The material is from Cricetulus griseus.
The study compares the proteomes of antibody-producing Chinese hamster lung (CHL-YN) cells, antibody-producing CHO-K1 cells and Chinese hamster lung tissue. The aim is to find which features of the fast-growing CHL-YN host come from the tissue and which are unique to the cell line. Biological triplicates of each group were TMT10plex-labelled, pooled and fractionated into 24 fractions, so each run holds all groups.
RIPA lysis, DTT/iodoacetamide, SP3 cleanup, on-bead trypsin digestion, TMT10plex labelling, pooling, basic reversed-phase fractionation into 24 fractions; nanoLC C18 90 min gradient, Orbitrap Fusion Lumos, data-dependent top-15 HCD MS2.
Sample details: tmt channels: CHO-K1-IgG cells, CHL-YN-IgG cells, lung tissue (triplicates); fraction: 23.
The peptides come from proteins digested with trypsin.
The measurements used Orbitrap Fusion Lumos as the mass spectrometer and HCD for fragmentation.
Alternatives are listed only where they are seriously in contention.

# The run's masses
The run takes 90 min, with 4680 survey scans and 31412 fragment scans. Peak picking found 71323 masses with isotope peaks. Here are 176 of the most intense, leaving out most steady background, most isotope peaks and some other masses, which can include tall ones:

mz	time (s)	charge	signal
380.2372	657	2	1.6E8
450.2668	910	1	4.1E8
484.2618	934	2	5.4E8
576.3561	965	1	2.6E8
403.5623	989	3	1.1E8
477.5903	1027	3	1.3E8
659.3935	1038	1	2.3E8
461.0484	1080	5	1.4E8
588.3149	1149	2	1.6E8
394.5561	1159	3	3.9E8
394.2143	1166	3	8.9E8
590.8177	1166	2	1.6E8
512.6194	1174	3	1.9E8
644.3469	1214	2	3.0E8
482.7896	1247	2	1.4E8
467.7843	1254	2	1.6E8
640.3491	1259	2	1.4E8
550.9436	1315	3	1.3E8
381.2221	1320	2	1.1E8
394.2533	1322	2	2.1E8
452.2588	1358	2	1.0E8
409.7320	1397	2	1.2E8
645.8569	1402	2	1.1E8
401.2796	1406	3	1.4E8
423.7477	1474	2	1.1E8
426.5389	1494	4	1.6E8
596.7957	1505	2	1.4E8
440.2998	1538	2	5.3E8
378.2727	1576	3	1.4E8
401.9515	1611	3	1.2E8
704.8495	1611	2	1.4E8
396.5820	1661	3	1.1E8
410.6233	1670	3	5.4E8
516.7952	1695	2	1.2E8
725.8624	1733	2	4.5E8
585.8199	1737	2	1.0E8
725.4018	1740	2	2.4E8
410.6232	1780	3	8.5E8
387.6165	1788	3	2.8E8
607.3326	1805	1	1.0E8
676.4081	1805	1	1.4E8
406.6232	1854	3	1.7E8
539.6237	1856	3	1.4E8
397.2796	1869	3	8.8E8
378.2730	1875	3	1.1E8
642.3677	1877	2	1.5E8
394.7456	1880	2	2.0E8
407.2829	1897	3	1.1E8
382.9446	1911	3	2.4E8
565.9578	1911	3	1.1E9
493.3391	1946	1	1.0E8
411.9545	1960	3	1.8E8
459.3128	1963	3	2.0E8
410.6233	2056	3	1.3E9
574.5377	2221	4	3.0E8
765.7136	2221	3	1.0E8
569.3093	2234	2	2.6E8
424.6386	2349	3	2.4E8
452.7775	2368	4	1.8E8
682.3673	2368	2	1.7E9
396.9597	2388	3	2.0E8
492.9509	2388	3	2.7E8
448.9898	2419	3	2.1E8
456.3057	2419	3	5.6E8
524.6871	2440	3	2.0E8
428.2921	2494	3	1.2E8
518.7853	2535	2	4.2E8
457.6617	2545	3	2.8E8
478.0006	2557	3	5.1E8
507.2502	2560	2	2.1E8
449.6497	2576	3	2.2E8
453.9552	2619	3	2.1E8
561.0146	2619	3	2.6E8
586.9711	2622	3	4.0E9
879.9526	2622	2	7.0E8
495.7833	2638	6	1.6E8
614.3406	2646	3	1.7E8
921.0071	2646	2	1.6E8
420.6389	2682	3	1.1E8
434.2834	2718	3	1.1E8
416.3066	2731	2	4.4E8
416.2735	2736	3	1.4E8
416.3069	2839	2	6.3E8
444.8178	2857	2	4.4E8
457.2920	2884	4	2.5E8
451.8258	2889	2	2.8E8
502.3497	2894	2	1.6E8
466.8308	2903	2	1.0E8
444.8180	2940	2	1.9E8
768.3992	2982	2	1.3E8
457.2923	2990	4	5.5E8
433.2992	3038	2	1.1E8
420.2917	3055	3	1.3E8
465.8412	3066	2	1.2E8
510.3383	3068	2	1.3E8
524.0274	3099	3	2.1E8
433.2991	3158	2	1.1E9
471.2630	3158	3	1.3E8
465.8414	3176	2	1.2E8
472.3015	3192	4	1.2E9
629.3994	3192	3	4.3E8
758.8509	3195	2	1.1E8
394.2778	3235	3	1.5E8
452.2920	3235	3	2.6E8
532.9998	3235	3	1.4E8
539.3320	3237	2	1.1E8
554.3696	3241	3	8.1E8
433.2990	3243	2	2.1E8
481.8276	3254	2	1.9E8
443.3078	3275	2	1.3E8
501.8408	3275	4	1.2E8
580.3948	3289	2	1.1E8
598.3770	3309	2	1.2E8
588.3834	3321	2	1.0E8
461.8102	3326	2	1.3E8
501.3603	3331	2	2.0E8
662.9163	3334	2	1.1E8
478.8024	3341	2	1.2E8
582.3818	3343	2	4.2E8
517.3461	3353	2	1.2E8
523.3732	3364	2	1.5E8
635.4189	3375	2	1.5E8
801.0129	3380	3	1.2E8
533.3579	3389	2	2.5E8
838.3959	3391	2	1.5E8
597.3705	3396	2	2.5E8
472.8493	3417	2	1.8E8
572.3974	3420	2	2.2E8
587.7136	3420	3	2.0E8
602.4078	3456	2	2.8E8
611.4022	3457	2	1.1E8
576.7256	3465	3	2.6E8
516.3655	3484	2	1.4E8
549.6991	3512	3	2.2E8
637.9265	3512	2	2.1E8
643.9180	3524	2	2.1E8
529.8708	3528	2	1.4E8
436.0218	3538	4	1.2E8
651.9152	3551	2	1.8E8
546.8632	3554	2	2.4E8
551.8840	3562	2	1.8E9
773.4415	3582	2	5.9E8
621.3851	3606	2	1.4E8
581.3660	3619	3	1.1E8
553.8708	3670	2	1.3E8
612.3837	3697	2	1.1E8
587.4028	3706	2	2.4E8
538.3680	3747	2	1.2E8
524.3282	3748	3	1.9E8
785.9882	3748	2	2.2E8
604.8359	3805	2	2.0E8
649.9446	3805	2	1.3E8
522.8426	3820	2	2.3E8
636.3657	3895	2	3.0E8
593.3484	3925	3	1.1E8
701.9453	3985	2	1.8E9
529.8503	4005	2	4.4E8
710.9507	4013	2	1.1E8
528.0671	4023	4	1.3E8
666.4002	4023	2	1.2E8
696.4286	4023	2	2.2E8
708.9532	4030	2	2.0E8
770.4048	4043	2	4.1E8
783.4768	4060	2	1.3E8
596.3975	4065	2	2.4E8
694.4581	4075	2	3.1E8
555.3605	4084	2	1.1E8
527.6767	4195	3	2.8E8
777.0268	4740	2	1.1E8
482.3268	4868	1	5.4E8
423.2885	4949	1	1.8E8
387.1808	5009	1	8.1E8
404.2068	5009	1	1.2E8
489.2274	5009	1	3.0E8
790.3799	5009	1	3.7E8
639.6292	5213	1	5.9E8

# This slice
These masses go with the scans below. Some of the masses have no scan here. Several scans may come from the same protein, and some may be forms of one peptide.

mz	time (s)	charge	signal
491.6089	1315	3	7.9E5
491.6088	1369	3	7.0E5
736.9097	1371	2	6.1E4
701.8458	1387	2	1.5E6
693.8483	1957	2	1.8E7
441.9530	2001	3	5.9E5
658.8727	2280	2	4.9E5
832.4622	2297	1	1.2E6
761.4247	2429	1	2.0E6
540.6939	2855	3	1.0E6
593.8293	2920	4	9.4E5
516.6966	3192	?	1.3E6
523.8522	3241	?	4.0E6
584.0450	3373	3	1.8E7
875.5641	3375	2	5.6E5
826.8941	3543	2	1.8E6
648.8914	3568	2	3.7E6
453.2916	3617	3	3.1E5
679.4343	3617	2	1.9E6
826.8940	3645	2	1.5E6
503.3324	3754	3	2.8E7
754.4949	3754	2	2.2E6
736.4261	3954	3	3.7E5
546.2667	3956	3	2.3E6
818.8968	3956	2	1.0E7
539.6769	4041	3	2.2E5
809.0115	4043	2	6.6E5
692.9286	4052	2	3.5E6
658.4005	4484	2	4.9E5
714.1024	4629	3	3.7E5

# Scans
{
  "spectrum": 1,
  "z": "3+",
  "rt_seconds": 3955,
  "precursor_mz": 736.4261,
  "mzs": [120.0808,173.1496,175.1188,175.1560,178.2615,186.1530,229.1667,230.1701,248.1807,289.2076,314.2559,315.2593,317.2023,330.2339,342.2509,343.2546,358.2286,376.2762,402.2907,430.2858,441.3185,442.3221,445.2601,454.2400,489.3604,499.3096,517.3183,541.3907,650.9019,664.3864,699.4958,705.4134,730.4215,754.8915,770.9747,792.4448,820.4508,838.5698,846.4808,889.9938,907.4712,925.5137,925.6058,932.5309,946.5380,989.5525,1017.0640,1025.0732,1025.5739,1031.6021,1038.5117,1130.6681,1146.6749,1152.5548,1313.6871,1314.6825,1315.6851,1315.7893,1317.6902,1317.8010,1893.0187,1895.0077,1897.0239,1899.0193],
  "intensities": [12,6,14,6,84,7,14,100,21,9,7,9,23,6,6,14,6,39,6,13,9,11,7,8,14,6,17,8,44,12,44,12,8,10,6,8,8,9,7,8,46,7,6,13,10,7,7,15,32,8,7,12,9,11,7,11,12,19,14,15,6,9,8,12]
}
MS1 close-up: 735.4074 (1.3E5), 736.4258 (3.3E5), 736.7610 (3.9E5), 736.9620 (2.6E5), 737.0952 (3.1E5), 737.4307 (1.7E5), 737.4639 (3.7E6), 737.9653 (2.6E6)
Sequences that fit:
1) [TMT6plex]-SLSFQDMNLSRPLLK[TMT6plex] | 0.99
Fragment assignments: 120.0808 is imm. F | 230.1701 is whole tag | 289.2076 is a1 | 317.2023 is b1 | 376.2762 is y1 | 402.2907 is a2 | 430.2858 is b2 | 489.3604 is y2 | 499.3096 is b3-H2O | 517.3183 is b3 | 650.9019 is y9^2 | 664.3864 is b4 | 699.4958 is y4 | 730.4215 is parent-H2O^3 | 754.8915 is b11^2 | 792.4448 is b5 | 838.5698 is y5-NH3 | 907.4712 is b6 | 925.6058 is y6-NH3 | 1038.5117 is b7 | 1152.5548 is b8

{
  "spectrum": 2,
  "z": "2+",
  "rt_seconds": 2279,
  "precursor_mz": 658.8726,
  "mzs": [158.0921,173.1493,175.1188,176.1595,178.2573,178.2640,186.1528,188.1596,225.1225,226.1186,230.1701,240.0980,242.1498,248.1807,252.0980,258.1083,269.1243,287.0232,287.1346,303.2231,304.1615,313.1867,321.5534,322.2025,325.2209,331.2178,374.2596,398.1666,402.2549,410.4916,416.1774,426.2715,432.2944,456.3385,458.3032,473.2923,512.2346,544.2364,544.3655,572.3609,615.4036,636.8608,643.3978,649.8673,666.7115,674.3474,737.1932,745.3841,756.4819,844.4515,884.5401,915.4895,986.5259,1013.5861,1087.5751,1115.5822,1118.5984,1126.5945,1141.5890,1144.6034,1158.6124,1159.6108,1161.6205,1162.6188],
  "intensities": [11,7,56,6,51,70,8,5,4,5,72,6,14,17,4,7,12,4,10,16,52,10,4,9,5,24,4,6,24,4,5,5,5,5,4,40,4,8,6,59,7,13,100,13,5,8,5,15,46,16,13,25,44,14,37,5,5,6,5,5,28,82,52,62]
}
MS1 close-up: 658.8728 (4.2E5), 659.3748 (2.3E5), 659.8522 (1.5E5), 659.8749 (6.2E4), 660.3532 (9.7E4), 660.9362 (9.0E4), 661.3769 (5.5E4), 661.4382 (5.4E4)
Sequences that fit:
1) [TMT6plex]-TAAVALQEER | 0.99
Fragment assignments: 158.0921 is y1-NH3 | 175.1188 is y1 | 230.1701 is whole tag | 240.0980 is internal QE-H2O | 242.1498 is internal LQ | 258.1083 is internal QE | 287.1346 is y2-NH3 | 303.2231 is a1 | 304.1615 is y2 | 313.1867 is internal ALQ | 331.2178 is b1 | 374.2596 is a2 | 402.2549 is b2 | 416.1774 is y3-NH3 | 473.2923 is b3 | 544.2364 is y4-NH3 | 544.3655 is a4 | 572.3609 is b4 | 615.4036 is a5 | 643.3978 is b5 | 649.8673 is parent-H2O^2 | 674.3474 is y5 | 745.3841 is y6 | 756.4819 is b6 | 844.4515 is y7 | 884.5401 is b7 | 915.4895 is y8 | 986.5259 is y9 | 1013.5861 is b8

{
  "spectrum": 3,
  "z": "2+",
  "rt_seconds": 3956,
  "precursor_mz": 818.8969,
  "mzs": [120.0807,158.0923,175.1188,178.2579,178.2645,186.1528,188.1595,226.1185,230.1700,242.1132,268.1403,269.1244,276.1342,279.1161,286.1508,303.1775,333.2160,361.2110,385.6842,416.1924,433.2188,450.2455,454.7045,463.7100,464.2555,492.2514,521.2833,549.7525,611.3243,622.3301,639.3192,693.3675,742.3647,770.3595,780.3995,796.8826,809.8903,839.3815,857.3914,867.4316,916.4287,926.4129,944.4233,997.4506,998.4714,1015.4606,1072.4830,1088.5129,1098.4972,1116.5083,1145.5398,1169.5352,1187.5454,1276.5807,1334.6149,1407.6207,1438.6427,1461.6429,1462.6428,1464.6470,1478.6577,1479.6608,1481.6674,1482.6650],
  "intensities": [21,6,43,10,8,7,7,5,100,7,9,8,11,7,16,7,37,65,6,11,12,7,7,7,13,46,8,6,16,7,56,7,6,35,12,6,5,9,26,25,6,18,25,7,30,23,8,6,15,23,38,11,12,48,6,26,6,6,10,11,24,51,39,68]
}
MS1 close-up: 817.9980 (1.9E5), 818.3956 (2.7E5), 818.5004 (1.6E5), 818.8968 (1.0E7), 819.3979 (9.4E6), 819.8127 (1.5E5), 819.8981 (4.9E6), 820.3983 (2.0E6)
Sequences that fit:
1) [TMT6plex]-MMFMSSATAFQR | 0.99
Fragment assignments: 120.0807 is imm. F | 158.0923 is y1-NH3 | 175.1188 is y1 | 230.1700 is whole tag | 276.1342 is internal FQ | 279.1161 is internal MF | 286.1508 is y2-NH3 | 303.1775 is y2 | 333.2160 is a1 | 361.2110 is b1 | 433.2188 is y3-NH3 | 450.2455 is y3 | 464.2555 is a2 | 492.2514 is b2 | 521.2833 is y4 | 611.3243 is a3 | 622.3301 is y5 | 639.3192 is b3 | 693.3675 is y6 | 742.3647 is a4 | 770.3595 is b4 | 780.3995 is y7 | 809.8903 is parent-H2O^2 | 839.3815 is b5-H2O | 857.3914 is b5 | 867.4316 is y8 | 916.4287 is a6 | 926.4129 is b6-H2O | 944.4233 is b6 | 997.4506 is b7-H2O | 998.4714 is y9 | 1015.4606 is b7 | 1088.5129 is a8 | 1098.4972 is b8-H2O | 1116.5083 is b8 | 1145.5398 is y10 | 1169.5352 is b9-H2O | 1187.5454 is b9 | 1276.5807 is y11 | 1334.6149 is b10

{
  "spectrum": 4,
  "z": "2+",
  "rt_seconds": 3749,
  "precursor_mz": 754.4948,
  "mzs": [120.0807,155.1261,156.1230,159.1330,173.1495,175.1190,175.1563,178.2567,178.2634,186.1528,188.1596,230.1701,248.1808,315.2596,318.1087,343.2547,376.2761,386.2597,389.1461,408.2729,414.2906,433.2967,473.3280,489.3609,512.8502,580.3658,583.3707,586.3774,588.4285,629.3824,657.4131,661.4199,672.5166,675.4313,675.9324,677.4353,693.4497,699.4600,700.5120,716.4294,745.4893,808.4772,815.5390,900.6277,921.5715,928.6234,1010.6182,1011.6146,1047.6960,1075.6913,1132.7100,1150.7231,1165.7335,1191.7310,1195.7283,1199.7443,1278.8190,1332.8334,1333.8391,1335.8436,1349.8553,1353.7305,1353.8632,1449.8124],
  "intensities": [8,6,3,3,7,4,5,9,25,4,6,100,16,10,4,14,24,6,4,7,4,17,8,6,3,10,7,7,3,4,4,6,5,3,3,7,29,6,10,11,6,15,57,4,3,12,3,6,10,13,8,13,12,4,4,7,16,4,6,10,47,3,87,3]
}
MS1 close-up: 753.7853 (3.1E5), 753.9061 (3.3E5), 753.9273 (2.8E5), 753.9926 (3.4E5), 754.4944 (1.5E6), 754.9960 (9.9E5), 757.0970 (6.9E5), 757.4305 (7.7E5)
Sequences that fit:
1) [TMT6plex]-LK[TMT6plex]DLFGK[TMT6plex] | 0.99
Fragment assignments: 120.0807 is imm. F | 230.1701 is whole tag | 315.2596 is a1 | 343.2547 is b1 | 376.2761 is y1 | 433.2967 is y2 | 580.3658 is y3 | 583.3707 is y6^2 | 586.3774 is internal K[TMT6plex]DL | 672.5166 is a2 | 693.4497 is y4 | 700.5120 is b2 | 745.4893 is parent-H2O^2 | 808.4772 is y5 | 815.5390 is b3 | 900.6277 is a4 | 928.6234 is b4 | 1047.6960 is a5 | 1075.6913 is b5 | 1132.7100 is b6 | 1165.7335 is y6

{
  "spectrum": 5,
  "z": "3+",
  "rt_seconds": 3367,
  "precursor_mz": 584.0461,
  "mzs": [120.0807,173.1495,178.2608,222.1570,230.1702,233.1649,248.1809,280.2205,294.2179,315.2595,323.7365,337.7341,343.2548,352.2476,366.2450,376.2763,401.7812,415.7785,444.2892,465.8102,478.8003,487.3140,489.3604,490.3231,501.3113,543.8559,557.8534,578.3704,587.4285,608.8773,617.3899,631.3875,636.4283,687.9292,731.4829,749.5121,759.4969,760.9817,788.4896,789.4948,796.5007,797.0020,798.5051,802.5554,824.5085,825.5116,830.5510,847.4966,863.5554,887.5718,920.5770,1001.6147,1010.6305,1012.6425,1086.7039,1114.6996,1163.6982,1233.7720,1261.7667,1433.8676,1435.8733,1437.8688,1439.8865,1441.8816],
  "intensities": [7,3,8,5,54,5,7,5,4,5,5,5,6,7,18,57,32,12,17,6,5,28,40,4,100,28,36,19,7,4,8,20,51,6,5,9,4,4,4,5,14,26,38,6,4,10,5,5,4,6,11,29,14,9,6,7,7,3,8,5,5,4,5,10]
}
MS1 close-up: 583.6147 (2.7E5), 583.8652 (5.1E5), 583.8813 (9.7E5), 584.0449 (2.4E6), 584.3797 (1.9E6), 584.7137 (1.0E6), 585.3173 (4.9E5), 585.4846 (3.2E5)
Sequences that fit:
1) [TMT6plex]-K[TMT6plex]SGVGNIFIK[TMT6plex] | 0.99
Fragment assignments: 120.0807 is imm. F | 230.1702 is whole tag | 294.2179 is b1^2 | 337.7341 is b2^2 | 366.2450 is b3^2 | 376.2763 is y1 | 415.7785 is b4^2 | 444.2892 is b5^2 | 489.3604 is y2 | 501.3113 is b6^2 | 557.8534 is b7^2 | 578.3704 is parent-NH3^3 | 587.4285 is b1 | 631.3875 is b8^2 | 636.4283 is y3 | 687.9292 is b9^2 | 731.4829 is b3 | 749.5121 is y4 | 802.5554 is a4 | 830.5510 is b4 | 863.5554 is y5 | 887.5718 is b5 | 920.5770 is y6 | 1001.6147 is b6 | 1086.7039 is a7 | 1114.6996 is b7 | 1163.6982 is y9 | 1233.7720 is a8 | 1261.7667 is b8

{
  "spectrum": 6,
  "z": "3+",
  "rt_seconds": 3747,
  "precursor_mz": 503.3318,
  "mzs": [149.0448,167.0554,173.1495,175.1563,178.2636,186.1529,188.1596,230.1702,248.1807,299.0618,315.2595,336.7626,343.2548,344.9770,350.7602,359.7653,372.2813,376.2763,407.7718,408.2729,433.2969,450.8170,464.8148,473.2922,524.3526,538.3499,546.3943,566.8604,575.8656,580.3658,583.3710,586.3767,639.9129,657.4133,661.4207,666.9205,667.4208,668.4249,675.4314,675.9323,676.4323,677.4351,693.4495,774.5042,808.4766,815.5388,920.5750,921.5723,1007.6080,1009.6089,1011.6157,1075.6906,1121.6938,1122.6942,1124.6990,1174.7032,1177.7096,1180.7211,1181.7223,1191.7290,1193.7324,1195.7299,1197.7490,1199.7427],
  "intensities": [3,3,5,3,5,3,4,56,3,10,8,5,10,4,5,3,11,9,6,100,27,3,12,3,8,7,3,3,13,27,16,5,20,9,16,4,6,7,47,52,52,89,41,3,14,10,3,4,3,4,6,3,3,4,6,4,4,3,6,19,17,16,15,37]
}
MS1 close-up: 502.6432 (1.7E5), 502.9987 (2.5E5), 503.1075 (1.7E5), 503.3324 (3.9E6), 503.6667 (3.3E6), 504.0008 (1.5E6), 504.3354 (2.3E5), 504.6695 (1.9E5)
Same neutral mass as scan 4, at another charge and at about the same time. The peaks in common include scan 4's b3, b5, y1, y2, y3, y4, y5 and y6^2.
Sequences that fit:
1) [TMT6plex]-LK[TMT6plex]DLFGK[TMT6plex] | 0.99
Fragment assignments: 230.1702 is whole tag | 315.2595 is a1 | 343.2548 is b1 | 350.7602 is b2^2 | 376.2763 is y1 | 408.2729 is b3^2 | 433.2969 is y2 | 464.8148 is b4^2 | 538.3499 is b5^2 | 566.8604 is b6^2 | 580.3658 is y3 | 583.3710 is y6^2 | 586.3767 is internal K[TMT6plex]DL | 693.4495 is y4 | 808.4766 is y5 | 815.5388 is b3 | 1075.6906 is b5

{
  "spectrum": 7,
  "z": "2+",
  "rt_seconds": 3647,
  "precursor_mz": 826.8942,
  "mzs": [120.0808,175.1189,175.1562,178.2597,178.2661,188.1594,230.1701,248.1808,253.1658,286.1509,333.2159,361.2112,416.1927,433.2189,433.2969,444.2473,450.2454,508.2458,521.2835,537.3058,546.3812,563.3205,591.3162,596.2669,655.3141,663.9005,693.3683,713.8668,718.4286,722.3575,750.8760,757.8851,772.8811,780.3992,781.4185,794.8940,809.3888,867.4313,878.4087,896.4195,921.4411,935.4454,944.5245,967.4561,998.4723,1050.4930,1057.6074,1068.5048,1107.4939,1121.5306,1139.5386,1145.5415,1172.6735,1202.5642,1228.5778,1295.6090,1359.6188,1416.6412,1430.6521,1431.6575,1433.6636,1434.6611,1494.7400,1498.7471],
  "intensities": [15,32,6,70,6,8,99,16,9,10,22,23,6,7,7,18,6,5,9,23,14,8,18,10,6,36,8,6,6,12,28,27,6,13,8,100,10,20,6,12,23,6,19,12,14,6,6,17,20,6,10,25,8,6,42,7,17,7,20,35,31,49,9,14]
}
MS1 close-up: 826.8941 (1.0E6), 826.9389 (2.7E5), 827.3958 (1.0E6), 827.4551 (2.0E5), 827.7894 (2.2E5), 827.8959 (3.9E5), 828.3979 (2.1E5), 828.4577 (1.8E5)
Relative to scan 3, this peptide measures about 15.99 Da heavier. The peaks in common include scan 3's y1, y3, y4, y6, y7, y8, y9 and y10. Shifted by that mass: scan 3's b2 to 508.2458, b3 to 655.3141.
Sequences that fit:
1) [TMT6plex]-MM[Oxidation]FMSSATAFQR | 0.98
Fragment assignments: 120.0808 is imm. F | 175.1189 is y1 | 230.1701 is whole tag | 286.1509 is y2-NH3 | 333.2159 is a1 | 361.2112 is b1 | 433.2189 is y3-NH3 | 444.2473 is b2-CH4SO | 450.2454 is y3 | 508.2458 is b2 | 521.2835 is y4 | 591.3162 is b3-CH4SO | 655.3141 is b3 | 693.3683 is y6 | 722.3575 is b4-CH4SO | 780.3992 is y7 | 794.8940 is parent-CH4SO^2 | 809.3888 is b5-CH4SO | 867.4313 is y8 | 896.4195 is b6-CH4SO | 967.4561 is b7-CH4SO | 998.4723 is y9 | 1068.5048 is b8-CH4SO | 1139.5386 is b9-CH4SO | 1145.5415 is y10 | 1228.5778 is y11-CH4SO

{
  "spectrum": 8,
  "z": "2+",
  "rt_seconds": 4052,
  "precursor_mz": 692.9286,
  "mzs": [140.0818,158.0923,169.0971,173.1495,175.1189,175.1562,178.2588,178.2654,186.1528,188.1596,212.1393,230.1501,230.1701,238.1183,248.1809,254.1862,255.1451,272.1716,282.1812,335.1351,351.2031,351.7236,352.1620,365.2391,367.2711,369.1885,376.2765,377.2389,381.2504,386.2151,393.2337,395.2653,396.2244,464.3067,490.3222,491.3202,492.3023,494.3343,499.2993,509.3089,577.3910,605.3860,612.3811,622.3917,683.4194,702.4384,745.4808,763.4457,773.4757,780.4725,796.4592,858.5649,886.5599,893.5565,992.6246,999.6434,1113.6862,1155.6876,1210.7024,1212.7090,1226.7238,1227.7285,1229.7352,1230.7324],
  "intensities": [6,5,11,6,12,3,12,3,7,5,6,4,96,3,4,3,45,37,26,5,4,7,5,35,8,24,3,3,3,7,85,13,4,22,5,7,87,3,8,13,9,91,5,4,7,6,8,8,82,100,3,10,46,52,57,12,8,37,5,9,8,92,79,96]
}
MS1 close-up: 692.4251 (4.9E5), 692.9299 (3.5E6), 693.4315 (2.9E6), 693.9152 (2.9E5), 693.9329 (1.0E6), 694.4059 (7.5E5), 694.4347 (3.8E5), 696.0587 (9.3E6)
Sequences that fit:
1) [TMT6plex]-YVLPAILNPR | 0.99
Fragment assignments: 158.0923 is y1-NH3 | 169.0971 is internal PA | 175.1189 is y1 | 230.1701 is whole tag | 255.1451 is y2-NH3 | 272.1716 is y2 | 282.1812 is internal LPA | 365.2391 is a1 | 369.1885 is y3-NH3 | 381.2504 is internal VLPA | 386.2151 is y3 | 393.2337 is b1 | 395.2653 is internal LPAI | 464.3067 is a2 | 492.3023 is b2 | 499.2993 is y4 | 509.3089 is internal PAILN | 577.3910 is a3 | 605.3860 is b3 | 612.3811 is y5 | 683.4194 is y6 | 702.4384 is b4 | 745.4808 is a5 | 763.4457 is y7-NH3 | 773.4757 is b5 | 780.4725 is y7 | 858.5649 is a6 | 886.5599 is b6 | 893.5565 is y8 | 992.6246 is y9 | 999.6434 is b7 | 1113.6862 is b8

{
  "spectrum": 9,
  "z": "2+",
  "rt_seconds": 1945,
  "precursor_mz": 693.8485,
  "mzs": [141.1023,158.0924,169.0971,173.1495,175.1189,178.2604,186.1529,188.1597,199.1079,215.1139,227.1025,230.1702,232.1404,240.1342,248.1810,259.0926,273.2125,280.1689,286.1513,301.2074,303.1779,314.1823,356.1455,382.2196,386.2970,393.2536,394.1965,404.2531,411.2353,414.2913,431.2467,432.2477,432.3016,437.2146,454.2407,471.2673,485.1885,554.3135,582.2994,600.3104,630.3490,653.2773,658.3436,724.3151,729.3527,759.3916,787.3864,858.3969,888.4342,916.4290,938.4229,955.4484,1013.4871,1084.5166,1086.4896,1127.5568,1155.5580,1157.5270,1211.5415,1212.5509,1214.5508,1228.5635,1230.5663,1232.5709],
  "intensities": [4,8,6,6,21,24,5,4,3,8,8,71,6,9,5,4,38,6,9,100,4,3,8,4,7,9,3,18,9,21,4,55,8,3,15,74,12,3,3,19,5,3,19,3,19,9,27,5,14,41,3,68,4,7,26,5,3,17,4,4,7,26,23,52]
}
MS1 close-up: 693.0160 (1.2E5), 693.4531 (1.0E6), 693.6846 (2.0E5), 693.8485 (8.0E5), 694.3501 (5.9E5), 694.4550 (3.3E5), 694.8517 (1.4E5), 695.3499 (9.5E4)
Sequences that fit:
1) [TMT6plex]-AMPEEEPAAGR | 0.99
Fragment assignments: 141.1023 is internal PA-CO | 158.0924 is y1-NH3 | 169.0971 is internal PA | 175.1189 is y1 | 199.1079 is internal PE-CO | 215.1139 is y2-NH3 | 227.1025 is internal PE | 230.1702 is whole tag | 232.1404 is y2 | 240.1342 is internal PAA | 259.0926 is internal EE | 273.2125 is a1 | 286.1513 is y3-NH3 | 301.2074 is b1 | 303.1779 is y3 | 356.1455 is internal PEE | 404.2531 is a2 | 432.2477 is b2 | 454.2407 is y5-NH3 | 471.2673 is y5 | 485.1885 is internal PEEE | 582.2994 is y6-H2O | 600.3104 is y6 | 630.3490 is a4 | 653.2773 is internal PEEEPA | 658.3436 is b4 | 729.3527 is y7 | 759.3916 is a5 | 787.3864 is b5 | 858.3969 is y8 | 888.4342 is a6 | 916.4290 is b6 | 938.4229 is y9-NH3 | 955.4484 is y9 | 1013.4871 is b7 | 1084.5166 is b8 | 1086.4896 is y10 | 1127.5568 is a9 | 1155.5580 is b9

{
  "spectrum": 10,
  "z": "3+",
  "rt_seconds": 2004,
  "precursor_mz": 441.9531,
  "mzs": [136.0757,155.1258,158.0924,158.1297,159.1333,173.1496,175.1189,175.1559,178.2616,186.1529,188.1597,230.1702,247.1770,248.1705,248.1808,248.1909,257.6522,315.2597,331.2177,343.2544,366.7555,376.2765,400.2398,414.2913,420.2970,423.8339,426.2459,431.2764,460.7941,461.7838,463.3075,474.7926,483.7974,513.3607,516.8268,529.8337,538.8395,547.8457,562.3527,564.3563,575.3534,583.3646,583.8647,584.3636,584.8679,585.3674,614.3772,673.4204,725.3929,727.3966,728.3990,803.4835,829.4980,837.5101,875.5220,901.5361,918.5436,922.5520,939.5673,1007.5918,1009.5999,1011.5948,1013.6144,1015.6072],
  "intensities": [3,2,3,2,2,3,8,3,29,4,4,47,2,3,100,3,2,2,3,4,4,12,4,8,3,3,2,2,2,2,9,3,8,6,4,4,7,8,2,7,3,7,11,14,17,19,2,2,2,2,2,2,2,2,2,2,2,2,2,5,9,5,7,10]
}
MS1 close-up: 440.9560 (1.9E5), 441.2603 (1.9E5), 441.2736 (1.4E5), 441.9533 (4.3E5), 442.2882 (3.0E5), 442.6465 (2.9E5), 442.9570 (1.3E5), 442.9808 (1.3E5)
Sequences that fit: no reliable match

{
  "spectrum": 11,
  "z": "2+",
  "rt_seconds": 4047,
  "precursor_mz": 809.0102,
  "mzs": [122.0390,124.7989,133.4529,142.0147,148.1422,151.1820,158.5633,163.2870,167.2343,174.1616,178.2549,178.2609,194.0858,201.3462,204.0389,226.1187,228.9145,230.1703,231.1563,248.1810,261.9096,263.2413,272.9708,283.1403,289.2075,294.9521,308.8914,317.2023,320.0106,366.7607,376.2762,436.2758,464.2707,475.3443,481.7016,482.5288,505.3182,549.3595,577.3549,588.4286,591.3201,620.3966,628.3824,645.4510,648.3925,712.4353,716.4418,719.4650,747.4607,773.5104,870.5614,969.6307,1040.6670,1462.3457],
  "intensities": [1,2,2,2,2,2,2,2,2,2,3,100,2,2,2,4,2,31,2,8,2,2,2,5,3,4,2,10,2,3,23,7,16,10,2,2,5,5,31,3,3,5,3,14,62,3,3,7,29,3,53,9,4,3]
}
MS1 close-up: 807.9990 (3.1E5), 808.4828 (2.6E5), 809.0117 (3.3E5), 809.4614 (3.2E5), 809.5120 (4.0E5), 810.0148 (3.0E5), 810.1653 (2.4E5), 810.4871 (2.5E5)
Sequences that fit:
1) [TMT6plex]-SFLAVPQGLVK[TMT6plex] | 0.99
Fragment assignments: 226.1187 is internal PQ | 230.1703 is whole tag | 283.1403 is internal PQG | 289.2075 is a1 | 317.2023 is b1 | 376.2762 is y1 | 436.2758 is a2 | 464.2707 is b2 | 475.3443 is y2 | 549.3595 is a3 | 577.3549 is b3 | 588.4286 is y3 | 620.3966 is a4 | 645.4510 is y4 | 648.3925 is b4 | 719.4650 is a5 | 747.4607 is b5 | 773.5104 is y5 | 870.5614 is y6 | 969.6307 is y7 | 1040.6670 is y8

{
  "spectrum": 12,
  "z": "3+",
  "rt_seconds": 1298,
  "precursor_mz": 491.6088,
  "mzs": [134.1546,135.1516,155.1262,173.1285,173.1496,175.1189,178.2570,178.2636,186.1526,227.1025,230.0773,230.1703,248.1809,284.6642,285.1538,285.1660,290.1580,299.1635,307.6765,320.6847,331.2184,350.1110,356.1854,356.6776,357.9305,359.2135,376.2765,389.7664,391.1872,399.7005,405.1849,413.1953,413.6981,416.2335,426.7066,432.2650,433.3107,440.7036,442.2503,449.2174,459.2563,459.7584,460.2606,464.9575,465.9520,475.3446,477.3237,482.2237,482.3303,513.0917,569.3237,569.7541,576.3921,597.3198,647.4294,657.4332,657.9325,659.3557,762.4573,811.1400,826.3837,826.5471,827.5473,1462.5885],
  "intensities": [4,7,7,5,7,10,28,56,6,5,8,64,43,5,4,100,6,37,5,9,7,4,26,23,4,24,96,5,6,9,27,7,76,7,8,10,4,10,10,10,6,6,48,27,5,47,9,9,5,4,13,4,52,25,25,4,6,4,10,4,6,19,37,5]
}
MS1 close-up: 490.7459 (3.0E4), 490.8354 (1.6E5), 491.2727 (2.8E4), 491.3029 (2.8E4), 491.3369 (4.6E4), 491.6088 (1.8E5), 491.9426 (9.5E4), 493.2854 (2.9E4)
Sequences that fit:
1) [TMT6plex]-ETHNN[Deamidated]ATVK[TMT6plex] | 0.95
Fragment assignments: 230.0773 is internal NN[Deamidated] | 230.1703 is whole tag | 290.1580 is b3-H2O^2 | 299.1635 is b3^2 | 331.2184 is a1 | 356.1854 is b4^2 | 359.2135 is b1 | 376.2765 is y1 | 405.1849 is b5-NH3^2 | 413.6981 is b5^2 | 432.2650 is a2 | 440.7036 is b6-NH3^2 | 442.2503 is b2-H2O | 449.2174 is b6^2 | 460.2606 is b2 | 475.3446 is y2 | 569.3237 is a3 | 576.3921 is y3 | 597.3198 is b3 | 647.4294 is y4 | 762.4573 is y5 | 826.3837 is b5

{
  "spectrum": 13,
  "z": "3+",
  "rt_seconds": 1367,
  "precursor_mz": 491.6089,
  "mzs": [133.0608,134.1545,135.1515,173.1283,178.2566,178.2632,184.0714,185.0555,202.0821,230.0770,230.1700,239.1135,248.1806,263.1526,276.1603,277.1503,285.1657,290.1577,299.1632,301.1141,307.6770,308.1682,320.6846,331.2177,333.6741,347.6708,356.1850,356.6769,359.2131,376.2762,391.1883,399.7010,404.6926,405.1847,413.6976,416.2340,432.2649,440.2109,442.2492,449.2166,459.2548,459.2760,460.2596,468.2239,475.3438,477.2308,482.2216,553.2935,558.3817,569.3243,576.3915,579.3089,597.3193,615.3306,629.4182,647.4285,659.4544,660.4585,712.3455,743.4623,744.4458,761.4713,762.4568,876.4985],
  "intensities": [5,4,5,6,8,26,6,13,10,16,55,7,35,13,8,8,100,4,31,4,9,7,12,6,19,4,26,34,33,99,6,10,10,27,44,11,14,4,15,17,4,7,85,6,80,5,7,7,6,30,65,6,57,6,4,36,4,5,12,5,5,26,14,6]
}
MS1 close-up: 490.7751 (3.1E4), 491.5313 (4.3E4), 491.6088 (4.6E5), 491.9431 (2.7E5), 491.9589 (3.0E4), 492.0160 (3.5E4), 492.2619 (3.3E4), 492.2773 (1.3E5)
The same precursor as scan 12. A modification may sit on another residue here, which would move the fragments between the two sites. Shared peaks include that scan's b3, b3^2, b5^2, b6^2, y1, y2, y3 and y4.
Sequences that fit:
1) [TMT6plex]-ETHN[Deamidated]NATVK[TMT6plex] | 0.90
2) [TMT6plex]-ETHNN[Deamidated]ATVK[TMT6plex] | 0.05
Fragment assignments under the best match: 202.0821 is internal N[Deamidated]N-CO | 230.0770 is internal N[Deamidated]N | 230.1700 is whole tag | 239.1135 is internal TH | 290.1577 is b3-H2O^2 | 299.1632 is b3^2 | 301.1141 is internal N[Deamidated]NA | 331.2177 is a1 | 347.6708 is b4-H2O^2 | 356.6769 is b4^2 | 359.2131 is b1 | 376.2762 is y1 | 404.6926 is b5-H2O^2 | 405.1847 is b5-NH3^2 | 413.6976 is b5^2 | 432.2649 is a2 | 440.2109 is b6-H2O^2 | 442.2492 is b2-H2O | 449.2166 is b6^2 | 460.2596 is b2 | 475.3438 is y2 | 558.3817 is y3-H2O | 569.3243 is a3 | 576.3915 is y3 | 579.3089 is b3-H2O | 597.3193 is b3 | 629.4182 is y4-H2O | 647.4285 is y4 | 712.3455 is b4 | 743.4623 is y5-H2O | 744.4458 is y5-NH3 | 761.4713 is y5 | 876.4985 is y6

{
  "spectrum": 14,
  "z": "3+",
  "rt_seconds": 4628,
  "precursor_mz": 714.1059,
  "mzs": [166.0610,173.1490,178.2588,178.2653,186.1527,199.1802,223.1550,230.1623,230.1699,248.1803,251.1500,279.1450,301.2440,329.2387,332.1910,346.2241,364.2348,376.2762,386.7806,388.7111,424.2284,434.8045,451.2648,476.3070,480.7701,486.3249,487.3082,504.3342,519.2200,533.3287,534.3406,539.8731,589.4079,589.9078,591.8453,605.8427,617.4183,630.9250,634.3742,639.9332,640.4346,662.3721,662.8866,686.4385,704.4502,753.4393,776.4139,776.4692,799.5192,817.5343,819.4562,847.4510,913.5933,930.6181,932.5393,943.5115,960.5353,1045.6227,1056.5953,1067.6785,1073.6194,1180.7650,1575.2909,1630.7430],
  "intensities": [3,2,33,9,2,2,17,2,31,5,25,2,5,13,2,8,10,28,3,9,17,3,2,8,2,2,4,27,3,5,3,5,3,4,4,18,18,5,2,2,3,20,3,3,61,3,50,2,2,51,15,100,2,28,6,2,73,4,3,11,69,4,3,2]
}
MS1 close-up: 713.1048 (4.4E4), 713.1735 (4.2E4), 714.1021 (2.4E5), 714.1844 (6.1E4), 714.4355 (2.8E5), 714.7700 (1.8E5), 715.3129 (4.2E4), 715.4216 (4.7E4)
Sequences that fit:
1) [TMT6plex]-VFGENAILHLISLQK[TMT6plex] | 0.90
Fragment assignments: 223.1550 is internal LH-CO | 230.1699 is whole tag | 251.1500 is internal LH | 301.2440 is a1 | 329.2387 is b1 | 364.2348 is internal ILH | 376.2762 is y1 | 451.2648 is internal HLIS | 476.3070 is b2 | 486.3249 is y2-H2O | 487.3082 is y2-NH3 | 504.3342 is y2 | 533.3287 is b3 | 534.3406 is y7^2 | 605.8427 is b9^2 | 617.4183 is y3 | 634.3742 is a4 | 662.3721 is b4 | 686.4385 is y4-H2O | 704.4502 is y4 | 753.4393 is b12-H2O^2 | 776.4139 is b5 | 799.5192 is y5-H2O | 817.5343 is y5 | 819.4562 is a6 | 847.4510 is b6 | 913.5933 is y6-NH3 | 930.6181 is y6 | 932.5393 is a7 | 943.5115 is b7-NH3 | 960.5353 is b7 | 1045.6227 is a8 | 1056.5953 is b8-NH3 | 1067.6785 is y7 | 1073.6194 is b8 | 1180.7650 is y8

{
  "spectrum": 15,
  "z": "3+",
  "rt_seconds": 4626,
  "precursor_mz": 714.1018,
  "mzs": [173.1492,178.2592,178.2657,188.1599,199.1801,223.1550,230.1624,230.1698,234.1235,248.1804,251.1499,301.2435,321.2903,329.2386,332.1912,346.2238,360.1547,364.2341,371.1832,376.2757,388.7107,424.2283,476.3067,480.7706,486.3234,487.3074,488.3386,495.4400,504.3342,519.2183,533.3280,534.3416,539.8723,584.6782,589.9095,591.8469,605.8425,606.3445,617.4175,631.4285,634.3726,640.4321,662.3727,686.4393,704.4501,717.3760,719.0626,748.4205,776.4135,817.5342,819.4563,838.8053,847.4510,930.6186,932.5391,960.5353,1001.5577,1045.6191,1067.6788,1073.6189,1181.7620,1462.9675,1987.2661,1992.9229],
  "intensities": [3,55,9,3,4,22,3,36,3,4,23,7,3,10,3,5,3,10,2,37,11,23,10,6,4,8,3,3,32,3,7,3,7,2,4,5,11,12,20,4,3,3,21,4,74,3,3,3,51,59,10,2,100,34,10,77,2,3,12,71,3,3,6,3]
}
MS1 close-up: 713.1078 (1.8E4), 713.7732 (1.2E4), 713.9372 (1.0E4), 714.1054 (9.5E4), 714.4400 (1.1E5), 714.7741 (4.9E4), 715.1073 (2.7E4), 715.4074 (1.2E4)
The same precursor as scan 14 and at about the same time. The peaks in common include that scan's y1, y2, y3, y4, y5, y6, y7 and y7^2.
Sequences that fit:
1) [TMT6plex]-VFGENAILHLISLQK[TMT6plex] | 0.99
Fragment assignments: 223.1550 is internal LH-CO | 230.1698 is whole tag | 251.1499 is internal LH | 301.2435 is a1 | 329.2386 is b1 | 364.2341 is internal ILH | 376.2757 is y1 | 476.3067 is b2 | 486.3234 is y2-H2O | 487.3074 is y2-NH3 | 504.3342 is y2 | 533.3280 is b3 | 534.3416 is y7^2 | 605.8425 is b9^2 | 606.3445 is b9^2+i | 617.4175 is y3 | 634.3726 is a4 | 662.3727 is b4 | 686.4393 is y4-H2O | 704.4501 is y4 | 748.4205 is a5 | 776.4135 is b5 | 817.5342 is y5 | 819.4563 is a6 | 847.4510 is b6 | 930.6186 is y6 | 932.5391 is a7 | 960.5353 is b7 | 1045.6191 is a8 | 1067.6788 is y7 | 1073.6189 is b8

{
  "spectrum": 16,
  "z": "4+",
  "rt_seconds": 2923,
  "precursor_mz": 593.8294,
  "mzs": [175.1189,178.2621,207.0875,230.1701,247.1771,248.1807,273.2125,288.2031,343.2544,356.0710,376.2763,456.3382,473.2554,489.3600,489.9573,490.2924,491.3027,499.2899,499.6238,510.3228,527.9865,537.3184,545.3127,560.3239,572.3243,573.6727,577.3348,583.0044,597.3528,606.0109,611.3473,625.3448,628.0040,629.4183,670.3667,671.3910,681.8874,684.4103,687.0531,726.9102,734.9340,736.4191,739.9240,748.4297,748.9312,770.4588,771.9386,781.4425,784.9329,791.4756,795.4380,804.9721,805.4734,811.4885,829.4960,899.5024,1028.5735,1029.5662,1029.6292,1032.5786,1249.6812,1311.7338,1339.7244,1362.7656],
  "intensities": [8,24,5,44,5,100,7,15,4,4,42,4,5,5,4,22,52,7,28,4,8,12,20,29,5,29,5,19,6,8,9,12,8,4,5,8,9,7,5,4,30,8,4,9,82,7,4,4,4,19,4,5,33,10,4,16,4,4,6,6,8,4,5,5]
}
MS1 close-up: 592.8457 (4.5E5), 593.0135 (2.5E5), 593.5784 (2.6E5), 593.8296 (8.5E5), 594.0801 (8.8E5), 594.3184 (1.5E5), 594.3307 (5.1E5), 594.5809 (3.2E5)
Sequences that fit: no peptide assigned

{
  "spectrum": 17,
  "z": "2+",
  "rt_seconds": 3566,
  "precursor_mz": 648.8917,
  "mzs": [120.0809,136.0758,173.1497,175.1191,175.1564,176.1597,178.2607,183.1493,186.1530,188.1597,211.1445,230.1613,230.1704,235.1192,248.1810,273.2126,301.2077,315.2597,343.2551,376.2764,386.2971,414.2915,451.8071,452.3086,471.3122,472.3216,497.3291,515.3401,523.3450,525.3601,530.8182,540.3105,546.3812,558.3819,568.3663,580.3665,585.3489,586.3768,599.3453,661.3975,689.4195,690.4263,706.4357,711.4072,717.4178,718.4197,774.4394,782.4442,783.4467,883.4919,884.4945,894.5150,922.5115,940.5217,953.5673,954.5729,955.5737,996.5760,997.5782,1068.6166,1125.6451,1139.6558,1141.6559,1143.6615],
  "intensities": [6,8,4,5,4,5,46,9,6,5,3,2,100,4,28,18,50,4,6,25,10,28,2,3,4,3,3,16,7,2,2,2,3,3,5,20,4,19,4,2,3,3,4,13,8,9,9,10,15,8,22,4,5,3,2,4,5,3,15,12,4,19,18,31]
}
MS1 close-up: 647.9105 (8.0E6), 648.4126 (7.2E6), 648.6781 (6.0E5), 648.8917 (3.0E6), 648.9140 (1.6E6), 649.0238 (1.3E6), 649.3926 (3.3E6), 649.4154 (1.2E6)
Sequences that fit:
1) [TMT6plex]-AITAMGFK[TMT6plex] | 0.99
Fragment assignments: 120.0809 is imm. F | 230.1704 is whole tag | 273.2126 is a1 | 301.2077 is b1 | 376.2764 is y1 | 386.2971 is a2 | 414.2915 is b2 | 497.3291 is b3-H2O | 515.3401 is b3 | 523.3450 is y2 | 558.3819 is a4 | 568.3663 is b4-H2O | 580.3665 is y3 | 586.3768 is b4 | 689.4195 is a5 | 711.4072 is y4 | 717.4178 is b5 | 774.4394 is b6 | 782.4442 is y5 | 883.4919 is y6 | 996.5760 is y7

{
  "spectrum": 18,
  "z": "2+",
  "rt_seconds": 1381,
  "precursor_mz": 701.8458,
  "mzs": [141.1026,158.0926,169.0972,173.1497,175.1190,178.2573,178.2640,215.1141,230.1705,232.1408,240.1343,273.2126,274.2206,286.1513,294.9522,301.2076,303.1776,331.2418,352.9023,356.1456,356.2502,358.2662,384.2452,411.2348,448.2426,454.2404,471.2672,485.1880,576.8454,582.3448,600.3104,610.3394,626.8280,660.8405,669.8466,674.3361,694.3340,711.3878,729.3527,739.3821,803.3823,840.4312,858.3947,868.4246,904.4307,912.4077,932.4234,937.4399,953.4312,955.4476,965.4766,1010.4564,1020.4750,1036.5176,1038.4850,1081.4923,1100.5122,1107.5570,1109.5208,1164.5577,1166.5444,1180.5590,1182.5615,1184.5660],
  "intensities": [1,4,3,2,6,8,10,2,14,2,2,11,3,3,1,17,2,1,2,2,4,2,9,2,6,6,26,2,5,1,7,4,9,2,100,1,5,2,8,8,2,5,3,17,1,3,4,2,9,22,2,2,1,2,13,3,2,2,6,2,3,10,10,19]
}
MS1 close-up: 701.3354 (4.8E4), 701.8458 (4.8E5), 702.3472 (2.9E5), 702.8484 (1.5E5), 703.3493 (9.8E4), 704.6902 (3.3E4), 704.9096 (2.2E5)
Relative to scan 9, this peptide measures about 15.99 Da heavier. The peaks in common include that scan's y1, y2, y3, y5, y6, y7, y8 and y9. Moved by the same mass: scan 9's b2 to 448.2426, b4 to 674.3361, b5 to 803.3823, b6 to 932.4234, b8 to 1100.5122.
Sequences that fit:
1) [TMT6plex]-AM[Oxidation]PEEEPAAGR | 0.99
Fragment assignments: 158.0926 is y1-NH3 | 175.1190 is y1 | 215.1141 is y2-NH3 | 230.1705 is whole tag | 232.1408 is y2 | 240.1343 is internal PAA | 273.2126 is a1 | 286.1513 is y3-NH3 | 301.2076 is b1 | 303.1776 is y3 | 356.1456 is internal PEE | 384.2452 is b2-CH4SO | 448.2426 is b2 | 454.2404 is y5-NH3 | 471.2672 is y5 | 485.1880 is internal PEEE | 600.3104 is y6 | 610.3394 is b4-CH4SO | 669.8466 is parent-CH4SO^2 | 674.3361 is b4 | 729.3527 is y7 | 739.3821 is b5-CH4SO | 803.3823 is b5 | 858.3947 is y8 | 868.4246 is b6-CH4SO | 904.4307 is a6 | 932.4234 is b6 | 937.4399 is y9-H2O | 955.4476 is y9 | 965.4766 is b7-CH4SO | 1036.5176 is b8-CH4SO | 1038.4850 is y10-CH4SO | 1100.5122 is b8 | 1107.5570 is b9-CH4SO

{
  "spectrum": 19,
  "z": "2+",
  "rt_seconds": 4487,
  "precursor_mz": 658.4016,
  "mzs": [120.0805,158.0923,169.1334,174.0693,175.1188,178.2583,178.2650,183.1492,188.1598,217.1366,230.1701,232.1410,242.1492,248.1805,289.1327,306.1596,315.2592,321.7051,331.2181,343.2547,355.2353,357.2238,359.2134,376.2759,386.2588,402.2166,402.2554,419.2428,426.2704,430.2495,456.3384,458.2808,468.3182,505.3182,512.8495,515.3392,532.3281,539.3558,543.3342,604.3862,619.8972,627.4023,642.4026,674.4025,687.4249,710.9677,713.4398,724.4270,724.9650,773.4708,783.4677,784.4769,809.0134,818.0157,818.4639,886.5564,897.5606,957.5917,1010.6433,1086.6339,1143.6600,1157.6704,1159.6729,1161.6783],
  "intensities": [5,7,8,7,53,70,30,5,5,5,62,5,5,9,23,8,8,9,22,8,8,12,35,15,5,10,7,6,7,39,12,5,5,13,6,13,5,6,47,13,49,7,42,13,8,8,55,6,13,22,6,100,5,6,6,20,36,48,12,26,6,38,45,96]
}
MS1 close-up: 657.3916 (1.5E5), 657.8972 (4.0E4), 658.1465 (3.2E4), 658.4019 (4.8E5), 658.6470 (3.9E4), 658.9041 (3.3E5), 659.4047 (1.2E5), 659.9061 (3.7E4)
Sequences that fit:
1) [TMT6plex]-EAIVAALLMR | 0.99
Fragment assignments: 158.0923 is y1-NH3 | 175.1188 is y1 | 230.1701 is whole tag | 242.1492 is internal VAA | 289.1327 is y2-NH3 | 306.1596 is y2 | 331.2181 is a1 | 355.2353 is internal AIVA | 359.2134 is b1 | 402.2166 is y3-NH3 | 402.2554 is a2 | 419.2428 is y3 | 430.2495 is b2 | 515.3392 is a3 | 532.3281 is y4 | 543.3342 is b3 | 642.4026 is b4 | 674.4025 is y6 | 713.4398 is b5 | 773.4708 is y7 | 784.4769 is b6 | 886.5564 is y8 | 897.5606 is b7 | 957.5917 is y9 | 1010.6433 is b8

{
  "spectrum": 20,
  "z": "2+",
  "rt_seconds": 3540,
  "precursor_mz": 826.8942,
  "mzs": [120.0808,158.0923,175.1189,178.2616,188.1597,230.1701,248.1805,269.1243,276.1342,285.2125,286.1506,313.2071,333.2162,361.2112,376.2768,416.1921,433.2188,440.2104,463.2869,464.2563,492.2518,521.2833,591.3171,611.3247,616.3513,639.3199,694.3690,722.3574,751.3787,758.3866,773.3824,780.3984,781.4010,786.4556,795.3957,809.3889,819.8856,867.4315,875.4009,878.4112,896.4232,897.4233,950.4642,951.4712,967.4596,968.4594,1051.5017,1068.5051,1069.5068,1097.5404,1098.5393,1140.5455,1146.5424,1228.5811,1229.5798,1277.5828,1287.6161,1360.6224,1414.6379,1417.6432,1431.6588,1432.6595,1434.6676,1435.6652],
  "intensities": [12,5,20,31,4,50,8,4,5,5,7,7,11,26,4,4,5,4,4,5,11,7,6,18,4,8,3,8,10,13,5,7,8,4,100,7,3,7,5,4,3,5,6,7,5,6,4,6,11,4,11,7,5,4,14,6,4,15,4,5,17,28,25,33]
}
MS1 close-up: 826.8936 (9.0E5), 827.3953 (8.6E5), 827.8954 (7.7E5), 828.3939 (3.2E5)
The same precursor as scan 7, but 2 min earlier. A modification may sit on another residue here, which would move the fragments between the two sites. The peaks in common include scan 7's b1, y1, y4, y7 and y8.
Sequences that fit:
1) [TMT6plex]-MMFM[Oxidation]SSATAFQR | 0.99
Fragment assignments: 120.0808 is imm. F | 158.0923 is y1-NH3 | 175.1189 is y1 | 230.1701 is whole tag | 286.1506 is y2-NH3 | 333.2162 is a1 | 361.2112 is b1 | 433.2188 is y3-NH3 | 464.2563 is a2 | 492.2518 is b2 | 521.2833 is y4 | 611.3247 is a3 | 639.3199 is b3 | 722.3574 is b4-CH4SO | 780.3984 is y7 | 809.3889 is b5-CH4SO | 867.4315 is y8 | 896.4232 is b6-CH4SO | 950.4642 is y9-CH4SO | 951.4712 is y9-CH4SO+i | 967.4596 is b7-CH4SO | 1068.5051 is b8-CH4SO | 1097.5404 is y10-CH4SO | 1228.5811 is y11-CH4SO

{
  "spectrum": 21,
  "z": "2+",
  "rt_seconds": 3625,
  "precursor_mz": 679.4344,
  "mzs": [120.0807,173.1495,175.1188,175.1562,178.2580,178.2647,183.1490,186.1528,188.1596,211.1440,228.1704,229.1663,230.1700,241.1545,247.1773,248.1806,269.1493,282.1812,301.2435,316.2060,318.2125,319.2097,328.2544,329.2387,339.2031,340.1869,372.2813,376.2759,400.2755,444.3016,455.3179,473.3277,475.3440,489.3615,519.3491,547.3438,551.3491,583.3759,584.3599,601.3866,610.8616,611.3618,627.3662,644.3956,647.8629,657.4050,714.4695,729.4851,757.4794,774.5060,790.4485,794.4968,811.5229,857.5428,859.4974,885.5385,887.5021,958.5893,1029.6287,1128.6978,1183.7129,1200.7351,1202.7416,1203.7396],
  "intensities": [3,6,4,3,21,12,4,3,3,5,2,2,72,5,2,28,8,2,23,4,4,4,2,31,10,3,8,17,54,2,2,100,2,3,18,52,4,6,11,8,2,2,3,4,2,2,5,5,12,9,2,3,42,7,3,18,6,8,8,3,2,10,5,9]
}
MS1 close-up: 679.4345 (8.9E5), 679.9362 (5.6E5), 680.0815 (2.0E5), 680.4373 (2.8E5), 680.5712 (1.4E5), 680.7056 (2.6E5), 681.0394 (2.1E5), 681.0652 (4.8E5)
Sequences that fit:
1) [TMT6plex]-VAFPLQPK[TMT6plex] | 0.99
Fragment assignments: 120.0807 is imm. F | 183.1490 is internal PL-CO | 211.1440 is internal PL | 230.1700 is whole tag | 301.2435 is a1 | 329.2387 is b1 | 339.2031 is internal PLQ | 372.2813 is a2 | 376.2759 is y1 | 400.2755 is b2 | 455.3179 is y2-H2O | 473.3277 is y2 | 519.3491 is a3 | 547.3438 is b3 | 583.3759 is y3-H2O | 584.3599 is y3-NH3 | 601.3866 is y3 | 644.3956 is b4 | 714.4695 is y4 | 729.4851 is a5 | 757.4794 is b5 | 794.4968 is y5-NH3 | 811.5229 is y5 | 857.5428 is a6 | 885.5385 is b6 | 958.5893 is y6 | 1029.6287 is y7

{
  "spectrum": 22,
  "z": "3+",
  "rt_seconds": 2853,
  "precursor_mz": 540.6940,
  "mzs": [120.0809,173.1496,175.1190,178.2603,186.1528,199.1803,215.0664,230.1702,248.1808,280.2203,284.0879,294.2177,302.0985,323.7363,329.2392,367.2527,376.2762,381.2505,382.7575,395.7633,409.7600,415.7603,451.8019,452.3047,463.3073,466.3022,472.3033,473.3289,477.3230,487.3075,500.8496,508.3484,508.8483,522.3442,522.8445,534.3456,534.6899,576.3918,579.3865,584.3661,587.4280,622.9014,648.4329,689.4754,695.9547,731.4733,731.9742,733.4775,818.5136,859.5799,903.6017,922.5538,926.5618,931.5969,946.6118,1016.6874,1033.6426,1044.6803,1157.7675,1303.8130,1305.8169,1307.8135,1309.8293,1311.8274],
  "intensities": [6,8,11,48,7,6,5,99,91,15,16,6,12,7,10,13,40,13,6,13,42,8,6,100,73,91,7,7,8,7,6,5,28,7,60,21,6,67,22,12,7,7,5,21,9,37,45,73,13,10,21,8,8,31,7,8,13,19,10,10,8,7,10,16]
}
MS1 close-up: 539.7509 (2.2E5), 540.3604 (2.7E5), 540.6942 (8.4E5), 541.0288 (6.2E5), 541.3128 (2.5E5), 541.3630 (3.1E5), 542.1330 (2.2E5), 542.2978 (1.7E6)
Sequences that fit:
1) [TMT6plex]-K[TMT6plex]SSGLIISK[TMT6plex] | 0.99
Fragment assignments: 230.1702 is whole tag | 294.2177 is b1^2 | 376.2762 is y1 | 381.2505 is b3^2 | 409.7600 is b4^2 | 463.3073 is y2 | 466.3022 is b5^2 | 522.8445 is b6^2 | 534.6899 is parent-H2O^3 | 576.3918 is y3 | 579.3865 is b7^2 | 587.4280 is b1 | 622.9014 is b8^2 | 689.4754 is y4 | 818.5136 is b4 | 859.5799 is y6 | 903.6017 is a5 | 931.5969 is b5 | 946.6118 is y7 | 1016.6874 is a6 | 1033.6426 is y8 | 1044.6803 is b6 | 1157.7675 is b7

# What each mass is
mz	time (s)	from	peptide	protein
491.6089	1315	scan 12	[TMT6plex]-ETHNN[Deamidated]ATVK[TMT6plex]	hexokinase (G3H6T5)
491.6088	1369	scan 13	[TMT6plex]-ETHN[Deamidated]NATVK[TMT6plex] (site uncertain)	hexokinase (G3H6T5)
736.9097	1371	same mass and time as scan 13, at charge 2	[TMT6plex]-ETHN[Deamidated]NATVK[TMT6plex] (site uncertain)	hexokinase (G3H6T5)
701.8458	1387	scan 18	[TMT6plex]-AM[Oxidation]PEEEPAAGR	Ddx27
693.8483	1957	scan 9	[TMT6plex]-AMPEEEPAAGR	Ddx27
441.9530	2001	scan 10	unlabelled	-
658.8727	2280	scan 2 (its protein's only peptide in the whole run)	[TMT6plex]-TAAVALQEER	Acad8 (rests on one peptide)
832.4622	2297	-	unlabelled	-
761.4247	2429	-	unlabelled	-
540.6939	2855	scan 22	[TMT6plex]-K[TMT6plex]SSGLIISK[TMT6plex]	Dpp9
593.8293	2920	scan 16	unlabelled	-
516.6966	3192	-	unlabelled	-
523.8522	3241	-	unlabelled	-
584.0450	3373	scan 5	[TMT6plex]-K[TMT6plex]SGVGNIFIK[TMT6plex]	Pabpc1
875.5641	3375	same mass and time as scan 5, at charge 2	[TMT6plex]-K[TMT6plex]SGVGNIFIK[TMT6plex]	Pabpc1
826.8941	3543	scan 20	[TMT6plex]-MMFM[Oxidation]SSATAFQR	Microsomal glutathione S-transferase 1 (A0A061HWY0)
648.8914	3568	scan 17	[TMT6plex]-AITAMGFK[TMT6plex]	Ddx27
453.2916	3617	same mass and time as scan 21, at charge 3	[TMT6plex]-VAFPLQPK[TMT6plex]	von Willebrand factor A domain-containing protein 5A (A0A9J7FSJ4)
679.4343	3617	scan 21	[TMT6plex]-VAFPLQPK[TMT6plex]	von Willebrand factor A domain-containing protein 5A (A0A9J7FSJ4)
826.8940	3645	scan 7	[TMT6plex]-MM[Oxidation]FMSSATAFQR	Microsomal glutathione S-transferase 1 (A0A061HWY0)
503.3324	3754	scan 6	[TMT6plex]-LK[TMT6plex]DLFGK[TMT6plex]	Pabpc1
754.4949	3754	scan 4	[TMT6plex]-LK[TMT6plex]DLFGK[TMT6plex]	Pabpc1
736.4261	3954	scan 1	[TMT6plex]-SLSFQDMNLSRPLLK[TMT6plex]	Ddx27
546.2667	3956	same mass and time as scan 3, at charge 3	[TMT6plex]-MMFMSSATAFQR	Microsomal glutathione S-transferase 1 (A0A061HWY0)
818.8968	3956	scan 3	[TMT6plex]-MMFMSSATAFQR	Microsomal glutathione S-transferase 1 (A0A061HWY0)
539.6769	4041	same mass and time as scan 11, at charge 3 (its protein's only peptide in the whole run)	[TMT6plex]-SFLAVPQGLVK[TMT6plex]	Glmn (rests on one peptide)
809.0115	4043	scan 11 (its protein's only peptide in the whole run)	[TMT6plex]-SFLAVPQGLVK[TMT6plex]	Glmn (rests on one peptide)
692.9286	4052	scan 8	[TMT6plex]-YVLPAILNPR	von Willebrand factor A domain-containing protein 5A (A0A9J7FSJ4)
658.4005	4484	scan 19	[TMT6plex]-EAIVAALLMR	Ddx27
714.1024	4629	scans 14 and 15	[TMT6plex]-VFGENAILHLISLQK[TMT6plex]	a variant or close relative of von Willebrand factor A domain-containing protein 5A (A0A9J7FSJ4)

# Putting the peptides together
- Scans 1, 9, 17, 18 and 19: 4 peptides of Probable ATP-dependent RNA helicase DDX27 (Ddx27, A0A8C2M796). These scans cover residues 210-232, 444-453 and 719-729 of its 788 residues.
- Scans 4, 5 and 6: 2 peptides of Polyadenylate-binding protein (Pabpc1, A0A3L7ISI1). These scans cover residues 95-104 and 207-213 of its 636 residues.
- Scans 8, 14, 15 and 21: 3 peptides of von Willebrand factor A domain-containing protein 5A (LOC100763569, A0A9J7FSJ4) or of its close relatives.